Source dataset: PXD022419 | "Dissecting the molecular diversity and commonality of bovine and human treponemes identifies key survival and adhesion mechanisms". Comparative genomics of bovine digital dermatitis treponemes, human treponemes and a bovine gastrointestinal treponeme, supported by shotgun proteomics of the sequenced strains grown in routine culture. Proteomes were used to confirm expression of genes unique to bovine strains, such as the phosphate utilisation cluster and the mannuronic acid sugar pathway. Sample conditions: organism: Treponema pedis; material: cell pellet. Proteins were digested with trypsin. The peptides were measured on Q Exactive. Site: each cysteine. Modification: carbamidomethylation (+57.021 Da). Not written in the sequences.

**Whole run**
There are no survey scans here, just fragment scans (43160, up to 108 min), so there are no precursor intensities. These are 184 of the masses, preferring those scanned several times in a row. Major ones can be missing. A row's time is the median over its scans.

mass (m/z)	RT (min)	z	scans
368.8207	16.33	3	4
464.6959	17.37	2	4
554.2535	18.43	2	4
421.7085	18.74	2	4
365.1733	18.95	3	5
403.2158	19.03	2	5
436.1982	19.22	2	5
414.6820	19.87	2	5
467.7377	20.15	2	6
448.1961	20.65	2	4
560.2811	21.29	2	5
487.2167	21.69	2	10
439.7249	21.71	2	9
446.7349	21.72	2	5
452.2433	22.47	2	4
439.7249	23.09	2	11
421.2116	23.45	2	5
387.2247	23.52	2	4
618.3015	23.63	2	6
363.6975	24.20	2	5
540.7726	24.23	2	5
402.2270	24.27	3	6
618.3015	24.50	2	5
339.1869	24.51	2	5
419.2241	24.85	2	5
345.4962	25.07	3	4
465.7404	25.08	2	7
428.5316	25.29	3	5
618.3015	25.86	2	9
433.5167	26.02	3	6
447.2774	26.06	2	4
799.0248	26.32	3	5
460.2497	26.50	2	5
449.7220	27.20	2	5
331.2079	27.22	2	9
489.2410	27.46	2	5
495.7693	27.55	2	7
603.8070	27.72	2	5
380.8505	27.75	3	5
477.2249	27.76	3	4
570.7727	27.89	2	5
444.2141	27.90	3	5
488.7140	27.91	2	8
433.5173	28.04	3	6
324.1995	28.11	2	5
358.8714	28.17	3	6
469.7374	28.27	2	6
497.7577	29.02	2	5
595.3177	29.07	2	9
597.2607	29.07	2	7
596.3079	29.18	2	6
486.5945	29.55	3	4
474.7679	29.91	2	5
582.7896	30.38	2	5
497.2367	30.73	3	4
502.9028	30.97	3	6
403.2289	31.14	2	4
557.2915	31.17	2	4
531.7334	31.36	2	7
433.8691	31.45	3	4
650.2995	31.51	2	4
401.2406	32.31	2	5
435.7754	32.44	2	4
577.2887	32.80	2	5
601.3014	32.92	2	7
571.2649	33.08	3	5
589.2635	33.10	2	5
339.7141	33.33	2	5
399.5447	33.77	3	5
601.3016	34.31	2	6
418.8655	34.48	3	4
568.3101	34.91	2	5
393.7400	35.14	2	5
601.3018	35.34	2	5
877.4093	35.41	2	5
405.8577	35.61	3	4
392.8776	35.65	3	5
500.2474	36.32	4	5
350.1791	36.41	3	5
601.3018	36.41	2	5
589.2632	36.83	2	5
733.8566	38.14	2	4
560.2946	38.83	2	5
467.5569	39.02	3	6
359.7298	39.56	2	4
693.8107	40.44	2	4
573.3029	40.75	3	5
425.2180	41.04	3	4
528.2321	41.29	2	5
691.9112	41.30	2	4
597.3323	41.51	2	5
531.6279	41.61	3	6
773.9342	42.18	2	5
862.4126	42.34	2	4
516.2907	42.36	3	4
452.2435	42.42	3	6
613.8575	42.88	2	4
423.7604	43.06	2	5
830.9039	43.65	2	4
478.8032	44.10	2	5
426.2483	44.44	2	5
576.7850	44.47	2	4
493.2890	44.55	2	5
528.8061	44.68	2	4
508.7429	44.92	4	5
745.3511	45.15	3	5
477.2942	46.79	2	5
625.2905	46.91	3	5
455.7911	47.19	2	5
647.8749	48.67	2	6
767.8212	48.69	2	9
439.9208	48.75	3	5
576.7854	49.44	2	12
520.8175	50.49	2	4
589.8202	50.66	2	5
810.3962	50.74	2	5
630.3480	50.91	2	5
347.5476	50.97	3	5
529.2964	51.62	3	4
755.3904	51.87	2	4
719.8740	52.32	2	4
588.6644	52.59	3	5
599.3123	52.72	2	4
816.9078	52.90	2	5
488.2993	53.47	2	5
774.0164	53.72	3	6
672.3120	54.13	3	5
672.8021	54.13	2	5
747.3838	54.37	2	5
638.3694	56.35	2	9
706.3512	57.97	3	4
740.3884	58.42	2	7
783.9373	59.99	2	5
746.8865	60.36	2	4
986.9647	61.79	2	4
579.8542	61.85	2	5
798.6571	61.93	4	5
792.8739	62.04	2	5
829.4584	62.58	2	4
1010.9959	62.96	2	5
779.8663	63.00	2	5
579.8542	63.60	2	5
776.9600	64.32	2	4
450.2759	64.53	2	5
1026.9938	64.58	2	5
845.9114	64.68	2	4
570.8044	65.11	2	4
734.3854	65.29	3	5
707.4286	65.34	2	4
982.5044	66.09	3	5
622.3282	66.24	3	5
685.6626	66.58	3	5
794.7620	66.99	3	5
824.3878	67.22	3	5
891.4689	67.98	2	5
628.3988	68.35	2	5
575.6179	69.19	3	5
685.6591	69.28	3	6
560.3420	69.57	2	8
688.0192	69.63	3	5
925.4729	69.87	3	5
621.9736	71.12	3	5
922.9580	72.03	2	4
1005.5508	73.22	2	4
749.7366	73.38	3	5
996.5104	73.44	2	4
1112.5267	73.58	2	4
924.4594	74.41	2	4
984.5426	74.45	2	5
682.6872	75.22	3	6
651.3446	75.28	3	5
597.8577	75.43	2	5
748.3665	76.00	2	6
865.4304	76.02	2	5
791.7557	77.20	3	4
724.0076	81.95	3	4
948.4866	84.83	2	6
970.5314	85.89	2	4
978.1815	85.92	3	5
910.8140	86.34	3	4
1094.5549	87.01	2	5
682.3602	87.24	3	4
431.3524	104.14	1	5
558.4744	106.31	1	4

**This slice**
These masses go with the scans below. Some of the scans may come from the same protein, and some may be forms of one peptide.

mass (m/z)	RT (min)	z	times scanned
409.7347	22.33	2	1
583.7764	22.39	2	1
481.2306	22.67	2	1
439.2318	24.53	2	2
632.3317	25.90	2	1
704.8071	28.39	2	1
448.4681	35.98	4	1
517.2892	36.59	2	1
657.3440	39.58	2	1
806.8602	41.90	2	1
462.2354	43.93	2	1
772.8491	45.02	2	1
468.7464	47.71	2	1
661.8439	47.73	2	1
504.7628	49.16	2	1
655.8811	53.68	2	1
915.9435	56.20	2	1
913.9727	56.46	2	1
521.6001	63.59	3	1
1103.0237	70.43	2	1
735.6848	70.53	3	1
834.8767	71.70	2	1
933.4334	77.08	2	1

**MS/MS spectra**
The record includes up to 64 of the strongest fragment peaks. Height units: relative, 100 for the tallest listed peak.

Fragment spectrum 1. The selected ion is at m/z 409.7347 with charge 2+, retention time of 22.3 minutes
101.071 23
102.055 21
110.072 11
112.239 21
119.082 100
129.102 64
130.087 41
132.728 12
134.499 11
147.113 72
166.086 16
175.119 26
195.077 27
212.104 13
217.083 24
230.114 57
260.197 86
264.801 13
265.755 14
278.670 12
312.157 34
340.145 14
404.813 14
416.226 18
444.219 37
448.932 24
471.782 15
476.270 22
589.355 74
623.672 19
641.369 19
Fragment ions: 147.113 (y1), 260.197 (y2), 476.270 (y4), 589.355 (y5), 230.114 (b2), 129.102 (y1-H2O), 130.087 (y1-NH3), 212.104 (b2-H2O), 101.071 (imm. Q), 102.055 (imm. E)
Leading candidate: TQISEIK (0.85); anything else (0.15)

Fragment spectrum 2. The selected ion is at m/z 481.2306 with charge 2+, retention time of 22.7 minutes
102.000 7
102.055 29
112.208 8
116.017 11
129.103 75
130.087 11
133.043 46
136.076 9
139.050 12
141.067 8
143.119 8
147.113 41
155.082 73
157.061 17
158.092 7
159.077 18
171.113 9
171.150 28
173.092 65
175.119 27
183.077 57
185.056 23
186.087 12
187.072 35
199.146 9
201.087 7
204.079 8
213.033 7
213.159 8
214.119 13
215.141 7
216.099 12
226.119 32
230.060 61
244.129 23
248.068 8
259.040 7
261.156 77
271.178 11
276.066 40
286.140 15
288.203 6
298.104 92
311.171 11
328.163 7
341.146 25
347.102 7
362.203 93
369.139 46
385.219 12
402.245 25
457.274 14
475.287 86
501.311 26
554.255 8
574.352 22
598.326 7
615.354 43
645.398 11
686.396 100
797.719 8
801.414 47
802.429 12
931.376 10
Fragment ions: 175.119 (y1), 288.203 (y2), 402.245 (y3), 501.311 (y4), 615.354 (y5), 686.396 (y6), 801.414 (y7), 276.066 (b2), 347.102 (b3), 158.092 (y1-NH3), 271.178 (y2-NH3), 385.219 (y3-NH3), 598.326 (y5-NH3), 133.043 (a1), 248.068 (a2), 328.163 (internal NVN)
Leading candidate: CDANVNLR (0.99)

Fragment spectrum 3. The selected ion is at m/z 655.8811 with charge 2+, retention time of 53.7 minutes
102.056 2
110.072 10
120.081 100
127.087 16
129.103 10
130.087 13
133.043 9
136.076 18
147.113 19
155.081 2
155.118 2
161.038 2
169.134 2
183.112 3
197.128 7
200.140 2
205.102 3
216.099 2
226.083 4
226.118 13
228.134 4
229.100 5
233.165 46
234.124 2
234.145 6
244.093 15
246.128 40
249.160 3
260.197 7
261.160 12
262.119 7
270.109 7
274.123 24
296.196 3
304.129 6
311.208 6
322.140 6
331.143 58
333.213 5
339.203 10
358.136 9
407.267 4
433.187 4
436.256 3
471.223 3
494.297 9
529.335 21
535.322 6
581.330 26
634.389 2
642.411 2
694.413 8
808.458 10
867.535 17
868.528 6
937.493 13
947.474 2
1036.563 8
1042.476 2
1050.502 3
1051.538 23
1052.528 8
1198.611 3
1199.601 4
Fragment ions: 147.113 (y1), 234.145 (y2), 333.213 (y3), 529.335 (y5), 867.535 (y9), 274.123 (b2), 331.143 (b3), 129.103 (y1-H2O), 130.087 (y1-NH3), 133.043 (a1), 246.128 (a2), 226.118 (internal PGA), 296.196 (internal PVV), 339.203 (internal LPGA), 436.256 (internal PGALP), 535.322 (internal PGALPV)
Leading candidate: CLGLPGALPVVSK (0.99)

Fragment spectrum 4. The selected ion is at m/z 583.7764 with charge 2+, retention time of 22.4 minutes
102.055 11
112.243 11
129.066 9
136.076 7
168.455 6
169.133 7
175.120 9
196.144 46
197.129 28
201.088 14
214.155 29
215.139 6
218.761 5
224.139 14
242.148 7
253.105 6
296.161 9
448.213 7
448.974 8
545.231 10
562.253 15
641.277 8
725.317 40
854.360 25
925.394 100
Fragment ions: 175.120 (y1), 448.213 (y4), 562.253 (y5), 725.317 (y6), 854.360 (y7), 925.394 (y8), 242.148 (b2), 545.231 (y5-NH3), 224.139 (b2-H2O), 296.161 (b3-NH3), 214.155 (a2), 102.055 (imm. E), 136.076 (imm. Y)
Leading candidate: QLAEYNSGER (0.99)

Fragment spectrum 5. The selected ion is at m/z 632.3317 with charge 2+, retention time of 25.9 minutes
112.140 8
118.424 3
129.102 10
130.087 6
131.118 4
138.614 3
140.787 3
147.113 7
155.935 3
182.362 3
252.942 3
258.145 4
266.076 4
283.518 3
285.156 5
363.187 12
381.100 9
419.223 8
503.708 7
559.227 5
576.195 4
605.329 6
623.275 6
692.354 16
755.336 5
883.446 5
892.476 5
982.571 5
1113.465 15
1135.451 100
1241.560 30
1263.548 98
Fragment ions: 147.113 (y1), 419.223 (y4), 605.329 (y6), 692.354 (y7), 892.476 (y9), 285.156 (b3), 129.102 (y1-H2O), 130.087 (y1-NH3), 258.145 (y2-NH3)
Leading candidate: INGSSLSSVGSQK (0.90)

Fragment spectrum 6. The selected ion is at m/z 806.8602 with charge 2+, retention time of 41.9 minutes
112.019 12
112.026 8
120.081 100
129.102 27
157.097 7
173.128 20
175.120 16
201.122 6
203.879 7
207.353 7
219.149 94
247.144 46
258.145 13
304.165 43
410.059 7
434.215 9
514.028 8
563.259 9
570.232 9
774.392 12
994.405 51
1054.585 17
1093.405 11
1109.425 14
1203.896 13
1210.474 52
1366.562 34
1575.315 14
Fragment ions: 175.120 (y1), 434.215 (y4), 563.259 (y5), 994.405 (y9), 1109.425 (y10), 1210.474 (y11), 1366.562 (y13), 247.144 (b2), 304.165 (b3), 219.149 (a2), 129.102 (internal VG-CO), 157.097 (internal VG), 173.128 (internal VT-CO), 201.122 (internal VT), 258.145 (internal GVT), 120.081 (imm. F)
Leading candidate: FVGVTDGNMEEGAMR (0.99)

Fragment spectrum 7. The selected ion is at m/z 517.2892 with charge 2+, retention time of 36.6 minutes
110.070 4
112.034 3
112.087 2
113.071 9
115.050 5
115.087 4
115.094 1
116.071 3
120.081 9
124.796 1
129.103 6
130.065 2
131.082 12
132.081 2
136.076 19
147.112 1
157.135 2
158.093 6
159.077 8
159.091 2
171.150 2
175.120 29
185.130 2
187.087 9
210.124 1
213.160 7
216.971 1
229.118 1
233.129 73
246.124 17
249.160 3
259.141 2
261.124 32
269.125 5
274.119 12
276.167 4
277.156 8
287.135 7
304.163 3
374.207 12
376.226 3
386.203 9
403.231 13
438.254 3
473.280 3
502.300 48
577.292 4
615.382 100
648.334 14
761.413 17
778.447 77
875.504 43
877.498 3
Fragment ions: 175.120 (y1), 304.163 (y2), 403.231 (y3), 502.300 (y4), 615.382 (y5), 778.447 (y6), 875.504 (y7), 438.254 (y7²⁺), 159.077 (b2), 158.093 (y1-NH3), 287.135 (y2-NH3), 386.203 (y3-NH3), 131.082 (a2), 213.160 (internal LV), 229.118 (internal VE), 233.129 (internal PY-CO), 249.160 (internal YL-CO), 261.124 (internal PY), 277.156 (internal YL), 374.207 (internal PYL), 376.226 (internal YLV), 473.280 (internal PYLV), 112.087 (imm. R-NH3), 136.076 (imm. Y)
Leading candidate: GTPYLVVER (0.99)

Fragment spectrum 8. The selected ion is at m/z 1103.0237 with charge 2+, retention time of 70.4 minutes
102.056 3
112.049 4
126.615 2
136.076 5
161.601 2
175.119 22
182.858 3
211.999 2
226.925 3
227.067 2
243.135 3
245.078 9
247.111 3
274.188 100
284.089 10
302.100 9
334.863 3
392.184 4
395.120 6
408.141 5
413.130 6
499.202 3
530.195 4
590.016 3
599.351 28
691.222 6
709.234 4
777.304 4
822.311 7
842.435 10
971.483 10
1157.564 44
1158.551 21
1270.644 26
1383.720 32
Fragment ions: 175.119 (y1), 274.188 (y2), 599.351 (y5), 842.435 (y7), 971.483 (y8), 1157.564 (y9), 1270.644 (y10), 1383.720 (y11), 302.100 (b3), 709.234 (b6), 822.311 (b7), 284.089 (b3-H2O), 413.130 (b4-H2O), 691.222 (b6-H2O), 102.056 (a1), 227.067 (internal DE-H2O), 245.078 (internal DE), 392.184 (internal YDI), 408.141 (internal DEY), 136.076 (imm. Y)
Leading candidate: EGDEYDILIWENEPIDVR (0.98)

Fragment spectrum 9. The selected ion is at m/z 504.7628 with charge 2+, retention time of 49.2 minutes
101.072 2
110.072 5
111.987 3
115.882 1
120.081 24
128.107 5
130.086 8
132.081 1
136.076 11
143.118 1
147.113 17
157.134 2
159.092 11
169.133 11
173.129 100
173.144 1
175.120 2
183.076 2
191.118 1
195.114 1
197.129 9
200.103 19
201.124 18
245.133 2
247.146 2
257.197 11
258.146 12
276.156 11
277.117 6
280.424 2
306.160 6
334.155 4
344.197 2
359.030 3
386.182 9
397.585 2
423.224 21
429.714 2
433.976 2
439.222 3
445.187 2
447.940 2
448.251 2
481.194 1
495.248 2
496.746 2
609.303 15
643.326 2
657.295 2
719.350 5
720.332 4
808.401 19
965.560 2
Fragment ions: 147.113 (y1), 276.156 (y2), 423.224 (y3), 609.303 (y4), 808.401 (y6), 201.124 (b2), 130.086 (y1-NH3), 258.146 (y2-H2O), 719.350 (y5-H2O), 720.332 (y5-NH3), 173.129 (a2), 200.103 (internal AQ), 277.117 (internal FE), 306.160 (internal WF-CO), 334.155 (internal WF), 386.182 (internal AQW), 101.072 (imm. Q), 120.081 (imm. F), 159.092 (imm. W)
Leading candidate: SLAQWFEK (0.99)

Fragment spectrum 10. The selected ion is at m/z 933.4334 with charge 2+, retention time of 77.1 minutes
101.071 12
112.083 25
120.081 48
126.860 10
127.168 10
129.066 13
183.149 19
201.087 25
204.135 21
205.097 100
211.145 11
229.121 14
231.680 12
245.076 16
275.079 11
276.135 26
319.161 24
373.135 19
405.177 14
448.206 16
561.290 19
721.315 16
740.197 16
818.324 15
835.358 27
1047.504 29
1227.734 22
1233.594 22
Fragment ions: 204.135 (y2), 319.161 (y3), 448.206 (y4), 561.290 (y5), 721.315 (y6), 835.358 (y7), 1047.504 (y9), 1233.594 (y11), 205.097 (b2), 276.135 (b3), 405.177 (b4), 818.324 (y7-NH3), 101.071 (internal GA-CO), 129.066 (internal GA), 201.087 (internal AE), 229.121 (internal DL), 245.076 (internal ED), 275.079 (internal NC), 373.135 (internal GAED), 120.081 (imm. F)
Leading candidate: FGAEDLADLVNCLEDGK (0.99)

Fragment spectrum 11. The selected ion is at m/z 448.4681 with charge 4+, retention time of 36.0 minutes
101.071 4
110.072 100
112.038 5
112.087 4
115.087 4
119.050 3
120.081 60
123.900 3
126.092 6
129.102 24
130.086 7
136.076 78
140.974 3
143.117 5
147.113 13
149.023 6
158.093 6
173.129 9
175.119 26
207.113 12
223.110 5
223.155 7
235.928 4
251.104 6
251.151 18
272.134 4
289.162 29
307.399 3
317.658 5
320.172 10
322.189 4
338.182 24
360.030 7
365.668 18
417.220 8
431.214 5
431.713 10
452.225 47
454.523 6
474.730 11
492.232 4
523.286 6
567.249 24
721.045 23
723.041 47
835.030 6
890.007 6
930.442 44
Fragment ions: 175.119 (y1), 289.162 (y2), 452.225 (y3), 567.249 (y4), 338.182 (b3), 431.214 (b8²⁺), 474.730 (b9²⁺), 158.093 (y1-NH3), 272.134 (y2-NH3), 320.172 (b3-H2O), 173.129 (a2), 223.110 (internal SY-CO), 223.155 (internal LH-CO), 251.104 (internal SY), 251.151 (internal LH), 110.072 (imm. H), 112.087 (imm. R-NH3), 136.076 (imm. Y)
Leading candidate: SLHIEGSHSYIDYNR (0.99)

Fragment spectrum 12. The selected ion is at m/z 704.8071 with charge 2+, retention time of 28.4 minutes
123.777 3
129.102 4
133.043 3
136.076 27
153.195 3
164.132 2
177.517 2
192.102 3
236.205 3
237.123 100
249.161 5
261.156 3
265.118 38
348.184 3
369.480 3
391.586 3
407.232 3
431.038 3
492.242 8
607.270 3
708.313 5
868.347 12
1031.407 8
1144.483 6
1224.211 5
Fragment ions: 261.156 (y2), 348.184 (y3), 492.242 (y5), 607.270 (y6), 708.313 (y7), 868.347 (y8), 1031.407 (y9), 1144.483 (y10), 265.118 (b2), 129.102 (y1-H2O), 237.123 (a2), 133.043 (imm. C(cam)), 136.076 (imm. Y)
Leading candidate: TYLYCTDGSSNK (0.99)

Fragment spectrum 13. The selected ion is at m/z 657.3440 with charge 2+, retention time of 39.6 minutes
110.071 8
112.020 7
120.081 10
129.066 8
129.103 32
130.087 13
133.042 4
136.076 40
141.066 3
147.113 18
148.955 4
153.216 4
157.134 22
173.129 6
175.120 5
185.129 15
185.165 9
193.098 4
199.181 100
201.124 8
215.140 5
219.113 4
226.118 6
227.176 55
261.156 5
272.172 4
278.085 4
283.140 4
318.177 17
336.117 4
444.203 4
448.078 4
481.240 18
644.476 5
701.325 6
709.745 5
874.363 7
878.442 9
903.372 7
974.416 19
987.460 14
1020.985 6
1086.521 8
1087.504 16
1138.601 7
Fragment ions: 147.113 (y1), 261.156 (y2), 318.177 (y3), 481.240 (y4), 701.325 (y6), 974.416 (y9), 1087.504 (y10), 227.176 (b2), 129.103 (y1-H2O), 130.087 (y1-NH3), 199.181 (a2), 157.134 (internal IA-CO), 185.129 (internal IA), 336.117 (internal DGY), 136.076 (imm. Y)
Leading candidate: LIIASDGYYGNK (0.99)

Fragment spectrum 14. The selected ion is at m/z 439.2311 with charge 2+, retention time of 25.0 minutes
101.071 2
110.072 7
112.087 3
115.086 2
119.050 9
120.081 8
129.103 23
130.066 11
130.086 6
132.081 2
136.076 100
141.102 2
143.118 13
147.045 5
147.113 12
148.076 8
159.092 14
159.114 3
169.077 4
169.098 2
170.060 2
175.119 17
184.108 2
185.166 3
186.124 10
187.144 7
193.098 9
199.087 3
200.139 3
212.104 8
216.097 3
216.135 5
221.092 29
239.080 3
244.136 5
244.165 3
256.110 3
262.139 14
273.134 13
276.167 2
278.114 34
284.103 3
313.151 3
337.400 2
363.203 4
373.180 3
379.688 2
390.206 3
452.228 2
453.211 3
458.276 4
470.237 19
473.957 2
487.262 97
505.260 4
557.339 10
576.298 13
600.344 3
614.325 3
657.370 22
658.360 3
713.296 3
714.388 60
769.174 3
Fragment ions: 175.119 (y1), 276.167 (y2), 390.206 (y3), 487.262 (y4), 244.136 (y4²⁺), 600.344 (y5), 657.370 (y6), 714.388 (y7), 221.092 (b2), 278.114 (b3), 470.237 (b5-H2O), 193.098 (a2), 184.108 (internal PN-CO), 212.104 (internal PN), 216.097 (internal NT), 313.151 (internal PNT), 112.087 (imm. R-NH3), 136.076 (imm. Y)
Leading candidate: YGGIPNTR (0.99)

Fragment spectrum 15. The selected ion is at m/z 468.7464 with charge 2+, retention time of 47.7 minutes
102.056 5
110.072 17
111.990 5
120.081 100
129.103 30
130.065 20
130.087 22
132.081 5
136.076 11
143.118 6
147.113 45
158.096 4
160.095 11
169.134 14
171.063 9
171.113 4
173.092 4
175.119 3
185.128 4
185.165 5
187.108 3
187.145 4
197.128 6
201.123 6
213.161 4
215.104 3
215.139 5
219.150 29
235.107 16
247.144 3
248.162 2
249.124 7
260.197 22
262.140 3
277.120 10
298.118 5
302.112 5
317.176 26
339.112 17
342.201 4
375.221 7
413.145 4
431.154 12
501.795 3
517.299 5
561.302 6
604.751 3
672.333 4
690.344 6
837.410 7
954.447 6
Fragment ions: 147.113 (y1), 260.197 (y2), 375.221 (y3), 561.302 (y4), 690.344 (y5), 837.410 (y6), 247.144 (b2), 129.103 (y1-H2O), 130.087 (y1-NH3), 672.333 (y5-H2O), 219.150 (a2), 249.124 (internal FE-CO), 277.120 (internal FE), 302.112 (internal WD), 413.145 (internal EWD-H2O), 431.154 (internal EWD), 102.056 (imm. E), 120.081 (imm. F)
Leading candidate: VFEWDIK (0.99)

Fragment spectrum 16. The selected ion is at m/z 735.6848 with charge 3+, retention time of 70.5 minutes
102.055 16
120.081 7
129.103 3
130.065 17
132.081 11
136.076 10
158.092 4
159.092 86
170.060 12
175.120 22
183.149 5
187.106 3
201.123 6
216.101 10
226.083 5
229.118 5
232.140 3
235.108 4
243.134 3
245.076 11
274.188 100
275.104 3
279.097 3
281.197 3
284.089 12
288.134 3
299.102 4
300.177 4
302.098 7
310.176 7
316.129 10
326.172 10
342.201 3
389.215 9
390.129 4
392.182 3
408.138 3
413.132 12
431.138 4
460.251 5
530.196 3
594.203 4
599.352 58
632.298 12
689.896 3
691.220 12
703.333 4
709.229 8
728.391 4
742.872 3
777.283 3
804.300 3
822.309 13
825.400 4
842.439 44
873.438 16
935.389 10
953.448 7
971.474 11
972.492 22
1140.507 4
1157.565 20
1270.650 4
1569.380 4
The same neutral mass as scan 8, at another charge and at about the same time. Recurring here: that scan's b7, y1, y2, y5, y7, y8, y9 and y10.
Fragment ions: 175.120 (y1), 274.188 (y2), 389.215 (y3), 599.352 (y5), 300.177 (y5²⁺), 728.391 (y6), 842.439 (y7), 971.474 (y8), 1157.565 (y9), 1270.650 (y10), 302.098 (b3), 431.138 (b4), 594.203 (b5), 709.229 (b6), 822.309 (b7), 935.389 (b8), 158.092 (y1-NH3), 825.400 (y7-NH3), 284.089 (b3-H2O), 413.132 (b4-H2O), 691.220 (b6-H2O), 804.300 (b7-H2O), 102.055 (a1), 201.123 (internal DI-CO), 229.118 (internal DI), 245.076 (internal DE), 279.097 (internal YD), 288.134 (internal WE-CO), 316.129 (internal WE), 326.172 (internal PID), 342.201 (internal DIL), 390.129 (internal DEY-H2O), 392.182 (internal YDI), 408.138 (internal DEY), 136.076 (imm. Y), 159.092 (imm. W)
Leading candidate: EGDEYDILIWENEPIDVR (0.99)
Likely co-fragmented peptide: STCM(ox)PVMGVAAIVGLAGDVEGR [z=3] - 232.140 (y2), 460.251 (y4), 632.298 (y6), 703.333 (y7), 873.438 (y9)

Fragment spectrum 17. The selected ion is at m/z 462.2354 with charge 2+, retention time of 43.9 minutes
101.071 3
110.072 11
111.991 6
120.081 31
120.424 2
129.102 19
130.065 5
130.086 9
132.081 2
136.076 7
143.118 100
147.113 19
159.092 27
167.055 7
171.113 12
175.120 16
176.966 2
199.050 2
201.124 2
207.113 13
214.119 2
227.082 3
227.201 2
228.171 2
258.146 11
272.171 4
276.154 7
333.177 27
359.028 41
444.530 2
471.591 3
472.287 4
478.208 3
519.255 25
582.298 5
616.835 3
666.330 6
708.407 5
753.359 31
Fragment ions: 147.113 (y1), 276.154 (y2), 333.177 (y3), 519.255 (y4), 666.330 (y5), 753.359 (y6), 171.113 (b2), 258.146 (b3), 129.102 (y1-H2O), 130.086 (y1-NH3), 143.118 (a2), 201.124 (internal IS), 478.208 (internal SFWG), 120.081 (imm. F), 159.092 (imm. W)
Leading candidate: GISFWGEK (0.99)

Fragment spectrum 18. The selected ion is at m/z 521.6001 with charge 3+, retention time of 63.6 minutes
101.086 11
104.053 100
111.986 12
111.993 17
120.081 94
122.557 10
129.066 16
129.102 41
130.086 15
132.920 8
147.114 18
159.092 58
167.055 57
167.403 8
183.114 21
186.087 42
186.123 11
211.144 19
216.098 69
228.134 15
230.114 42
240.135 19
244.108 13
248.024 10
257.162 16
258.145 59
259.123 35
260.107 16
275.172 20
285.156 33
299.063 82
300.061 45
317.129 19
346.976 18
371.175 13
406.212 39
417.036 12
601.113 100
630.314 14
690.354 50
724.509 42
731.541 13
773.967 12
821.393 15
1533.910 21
Fragment ions: 147.114 (y1), 275.172 (y2), 406.212 (y3), 690.354 (y6), 821.393 (y7), 216.098 (b2), 129.102 (y1-H2O), 130.086 (y1-NH3), 257.162 (y2-H2O), 258.145 (y2-NH3), 228.134 (internal VAG), 285.156 (internal NVA), 317.129 (internal MGQ), 104.053 (imm. M), 159.092 (imm. W)
Leading candidate: TNVAGWLMGQVMQK (0.90)

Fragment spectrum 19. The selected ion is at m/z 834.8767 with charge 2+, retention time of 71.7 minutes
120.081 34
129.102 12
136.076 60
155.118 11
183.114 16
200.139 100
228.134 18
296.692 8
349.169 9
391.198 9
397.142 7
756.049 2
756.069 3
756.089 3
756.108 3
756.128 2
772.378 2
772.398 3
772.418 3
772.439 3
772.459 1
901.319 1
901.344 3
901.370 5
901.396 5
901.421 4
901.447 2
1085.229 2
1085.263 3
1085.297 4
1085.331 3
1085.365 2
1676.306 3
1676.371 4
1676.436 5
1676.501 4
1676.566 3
Fragment ions: 349.169 (y3), 901.396 (y7), 228.134 (b2), 391.198 (b3), 129.102 (y1-H2O), 200.139 (a2), 120.081 (imm. F), 136.076 (imm. Y)
Leading candidate: NLYETFFEEFSDK (0.90)

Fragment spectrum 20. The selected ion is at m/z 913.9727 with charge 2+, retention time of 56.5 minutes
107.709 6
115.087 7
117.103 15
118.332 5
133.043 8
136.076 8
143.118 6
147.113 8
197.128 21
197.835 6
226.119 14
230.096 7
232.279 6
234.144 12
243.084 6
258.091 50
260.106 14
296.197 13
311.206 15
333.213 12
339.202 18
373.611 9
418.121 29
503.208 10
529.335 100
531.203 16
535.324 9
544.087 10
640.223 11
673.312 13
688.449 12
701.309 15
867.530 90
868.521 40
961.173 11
Against scan 3, this peptide measures about 516.18 Da heavier. Shared peaks include scan 3's y1, y2, y3, y5 and y9.
Fragment ions: 147.113 (y1), 234.144 (y2), 333.213 (y3), 529.335 (y5), 867.530 (y9), 260.106 (b2), 226.119 (internal PGA), 296.197 (internal PVV), 339.202 (internal LPGA), 418.121 (internal CPC), 531.203 (internal PCCL), 535.324 (internal PGALPV), 701.309 (internal PCCLGL), 133.043 (imm. C(cam))
Leading candidate: VCPCCLGLPGALPVVSK (0.90)

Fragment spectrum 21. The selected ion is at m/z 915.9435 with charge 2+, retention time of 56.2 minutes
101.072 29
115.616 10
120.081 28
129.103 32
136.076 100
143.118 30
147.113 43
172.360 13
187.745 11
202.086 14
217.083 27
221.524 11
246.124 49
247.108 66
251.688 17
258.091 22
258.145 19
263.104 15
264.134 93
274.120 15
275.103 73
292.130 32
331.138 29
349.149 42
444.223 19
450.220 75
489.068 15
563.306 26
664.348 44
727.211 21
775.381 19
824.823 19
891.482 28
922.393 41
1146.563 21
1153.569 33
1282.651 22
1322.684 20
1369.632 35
Fragment ions: 147.113 (y1), 450.220 (y4), 563.306 (y5), 664.348 (y6), 891.482 (y8), 1153.569 (y10), 1369.632 (y12), 292.130 (b2), 349.149 (b3), 129.103 (y1-H2O), 775.381 (y7-NH3), 274.120 (b2-H2O), 275.103 (b2-NH3), 331.138 (b3-H2O), 444.223 (b4-H2O), 922.393 (b8-H2O), 101.072 (a1), 264.134 (a2), 217.083 (internal SE), 258.145 (internal GLS), 263.104 (internal FD), 120.081 (imm. F), 136.076 (imm. Y)
Leading candidate: QYGLSEFDVQTLTSDK (0.99)

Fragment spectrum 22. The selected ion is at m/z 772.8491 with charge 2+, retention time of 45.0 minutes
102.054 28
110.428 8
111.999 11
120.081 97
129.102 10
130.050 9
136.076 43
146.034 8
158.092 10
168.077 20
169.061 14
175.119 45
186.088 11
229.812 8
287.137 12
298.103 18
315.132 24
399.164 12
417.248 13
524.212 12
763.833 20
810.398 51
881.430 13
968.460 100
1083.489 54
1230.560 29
Fragment ions: 175.119 (y1), 417.248 (y3), 810.398 (y6), 881.430 (y7), 968.460 (y8), 1083.489 (y9), 1230.560 (y10), 186.088 (b2), 315.132 (b3), 168.077 (b2-H2O), 169.061 (b2-NH3), 298.103 (b3-NH3), 158.092 (a2), 287.137 (a3), 763.833 (precursor-H2O²⁺), 102.054 (imm. E), 120.081 (imm. F), 136.076 (imm. Y)
Leading candidate: QGEFDSAYTELER (0.99)

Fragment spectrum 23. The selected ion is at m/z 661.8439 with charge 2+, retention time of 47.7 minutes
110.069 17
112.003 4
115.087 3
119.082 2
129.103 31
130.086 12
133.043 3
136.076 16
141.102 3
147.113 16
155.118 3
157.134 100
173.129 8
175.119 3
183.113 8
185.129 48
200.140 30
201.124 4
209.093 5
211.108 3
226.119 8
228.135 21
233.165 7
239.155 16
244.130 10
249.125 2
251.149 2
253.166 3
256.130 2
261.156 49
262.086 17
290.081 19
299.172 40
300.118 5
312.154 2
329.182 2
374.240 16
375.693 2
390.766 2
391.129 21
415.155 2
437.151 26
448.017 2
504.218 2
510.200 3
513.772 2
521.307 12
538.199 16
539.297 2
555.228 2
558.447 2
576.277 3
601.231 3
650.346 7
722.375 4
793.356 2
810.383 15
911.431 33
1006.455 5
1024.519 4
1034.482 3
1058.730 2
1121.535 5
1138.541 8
Fragment ions: 147.113 (y1), 261.156 (y2), 374.240 (y3), 521.307 (y4), 650.346 (y5), 810.383 (y6), 911.431 (y7), 1024.519 (y8), 185.129 (b2), 299.172 (b3), 129.103 (y1-H2O), 130.086 (y1-NH3), 244.130 (y2-NH3), 793.356 (y6-NH3), 1121.535 (y9-NH3), 157.134 (a2), 200.140 (internal LN-CO), 228.135 (internal LN), 262.086 (internal TC), 290.081 (internal CE), 329.182 (internal NLT), 391.129 (internal TCE), 437.151 (internal CEF), 538.199 (internal TCEF), 133.043 (imm. C(cam))
Leading candidate: ALNLTCEFINK (0.99)

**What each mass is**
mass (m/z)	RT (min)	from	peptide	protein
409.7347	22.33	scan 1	TQISEIK	gatB
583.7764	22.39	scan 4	QLAEYNSGER	gatB
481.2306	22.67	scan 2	CDANVNLR	gatB
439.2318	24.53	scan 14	YGGIPNTR	gatB
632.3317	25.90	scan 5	INGSSLSSVGSQK	Surface antigen (S5ZKX9)
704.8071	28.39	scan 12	TYLYCTDGSSNK	Surface antigen (S5ZKX9)
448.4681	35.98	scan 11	SLHIEGSHSYIDYNR	gatB
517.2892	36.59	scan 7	GTPYLVVER	efp
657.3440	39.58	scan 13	LIIASDGYYGNK	Surface antigen (S5ZKX9)
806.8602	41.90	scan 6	FVGVTDGNMEEGAMR	gatB
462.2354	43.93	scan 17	GISFWGEK	TPR protein (S6A833)
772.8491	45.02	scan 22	QGEFDSAYTELER	TPR protein (S6A833)
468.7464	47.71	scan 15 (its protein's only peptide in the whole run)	VFEWDIK	SnoaL-like domain-containing protein (S6A937) (rests on one peptide)
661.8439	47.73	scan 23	ALNLTCEFINK	gatB
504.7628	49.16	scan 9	SLAQWFEK	gatB
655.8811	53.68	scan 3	CLGLPGALPVVSK	gatB
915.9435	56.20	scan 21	QYGLSEFDVQTLTSDK	gatB
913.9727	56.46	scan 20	VCPCCLGLPGALPVVSK	gatB
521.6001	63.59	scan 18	TNVAGWLMGQVMQK	gatB
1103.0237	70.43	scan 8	EGDEYDILIWENEPIDVR	efp
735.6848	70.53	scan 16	EGDEYDILIWENEPIDVR	efp
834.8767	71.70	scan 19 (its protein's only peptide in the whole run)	NLYETFFEEFSDK	histidine kinase (S5ZX85) (rests on one peptide)
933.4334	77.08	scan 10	FGAEDLADLVNCLEDGK	gatB

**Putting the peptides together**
- Scans 1, 2, 3, 4, 6, 9, 10, 11, 14, 18, 20, 21 and 23: 13 peptides of Aspartyl/glutamyl-tRNA(Asn/Gln) amidotransferase subunit B (gatB, S5ZWZ1, Treponema pedis). These scans cover residues 35-59, 141-155, 188-210, 220-226, 245-254, 296-306, 325-348, 383-399 and 460-473 of its 496 residues.
- Scans 5, 12 and 13: 3 peptides of Surface antigen (TPE_0726, S5ZKX9, Treponema pedis). These scans cover residues 226-237, 280-292 and 749-760 of its 805 residues.
- Scans 7, 8 and 16: 2 peptides of Elongation factor P (efp, S6A0Q8, Treponema pedis). These scans cover residues 17-25 and 107-124 of its 187 residues.
- Scans 17 and 22: 2 peptides of TPR protein (TPE_0633, S6A833, Treponema pedis). These scans cover residues 19-31 and 48-55 of its 312 residues.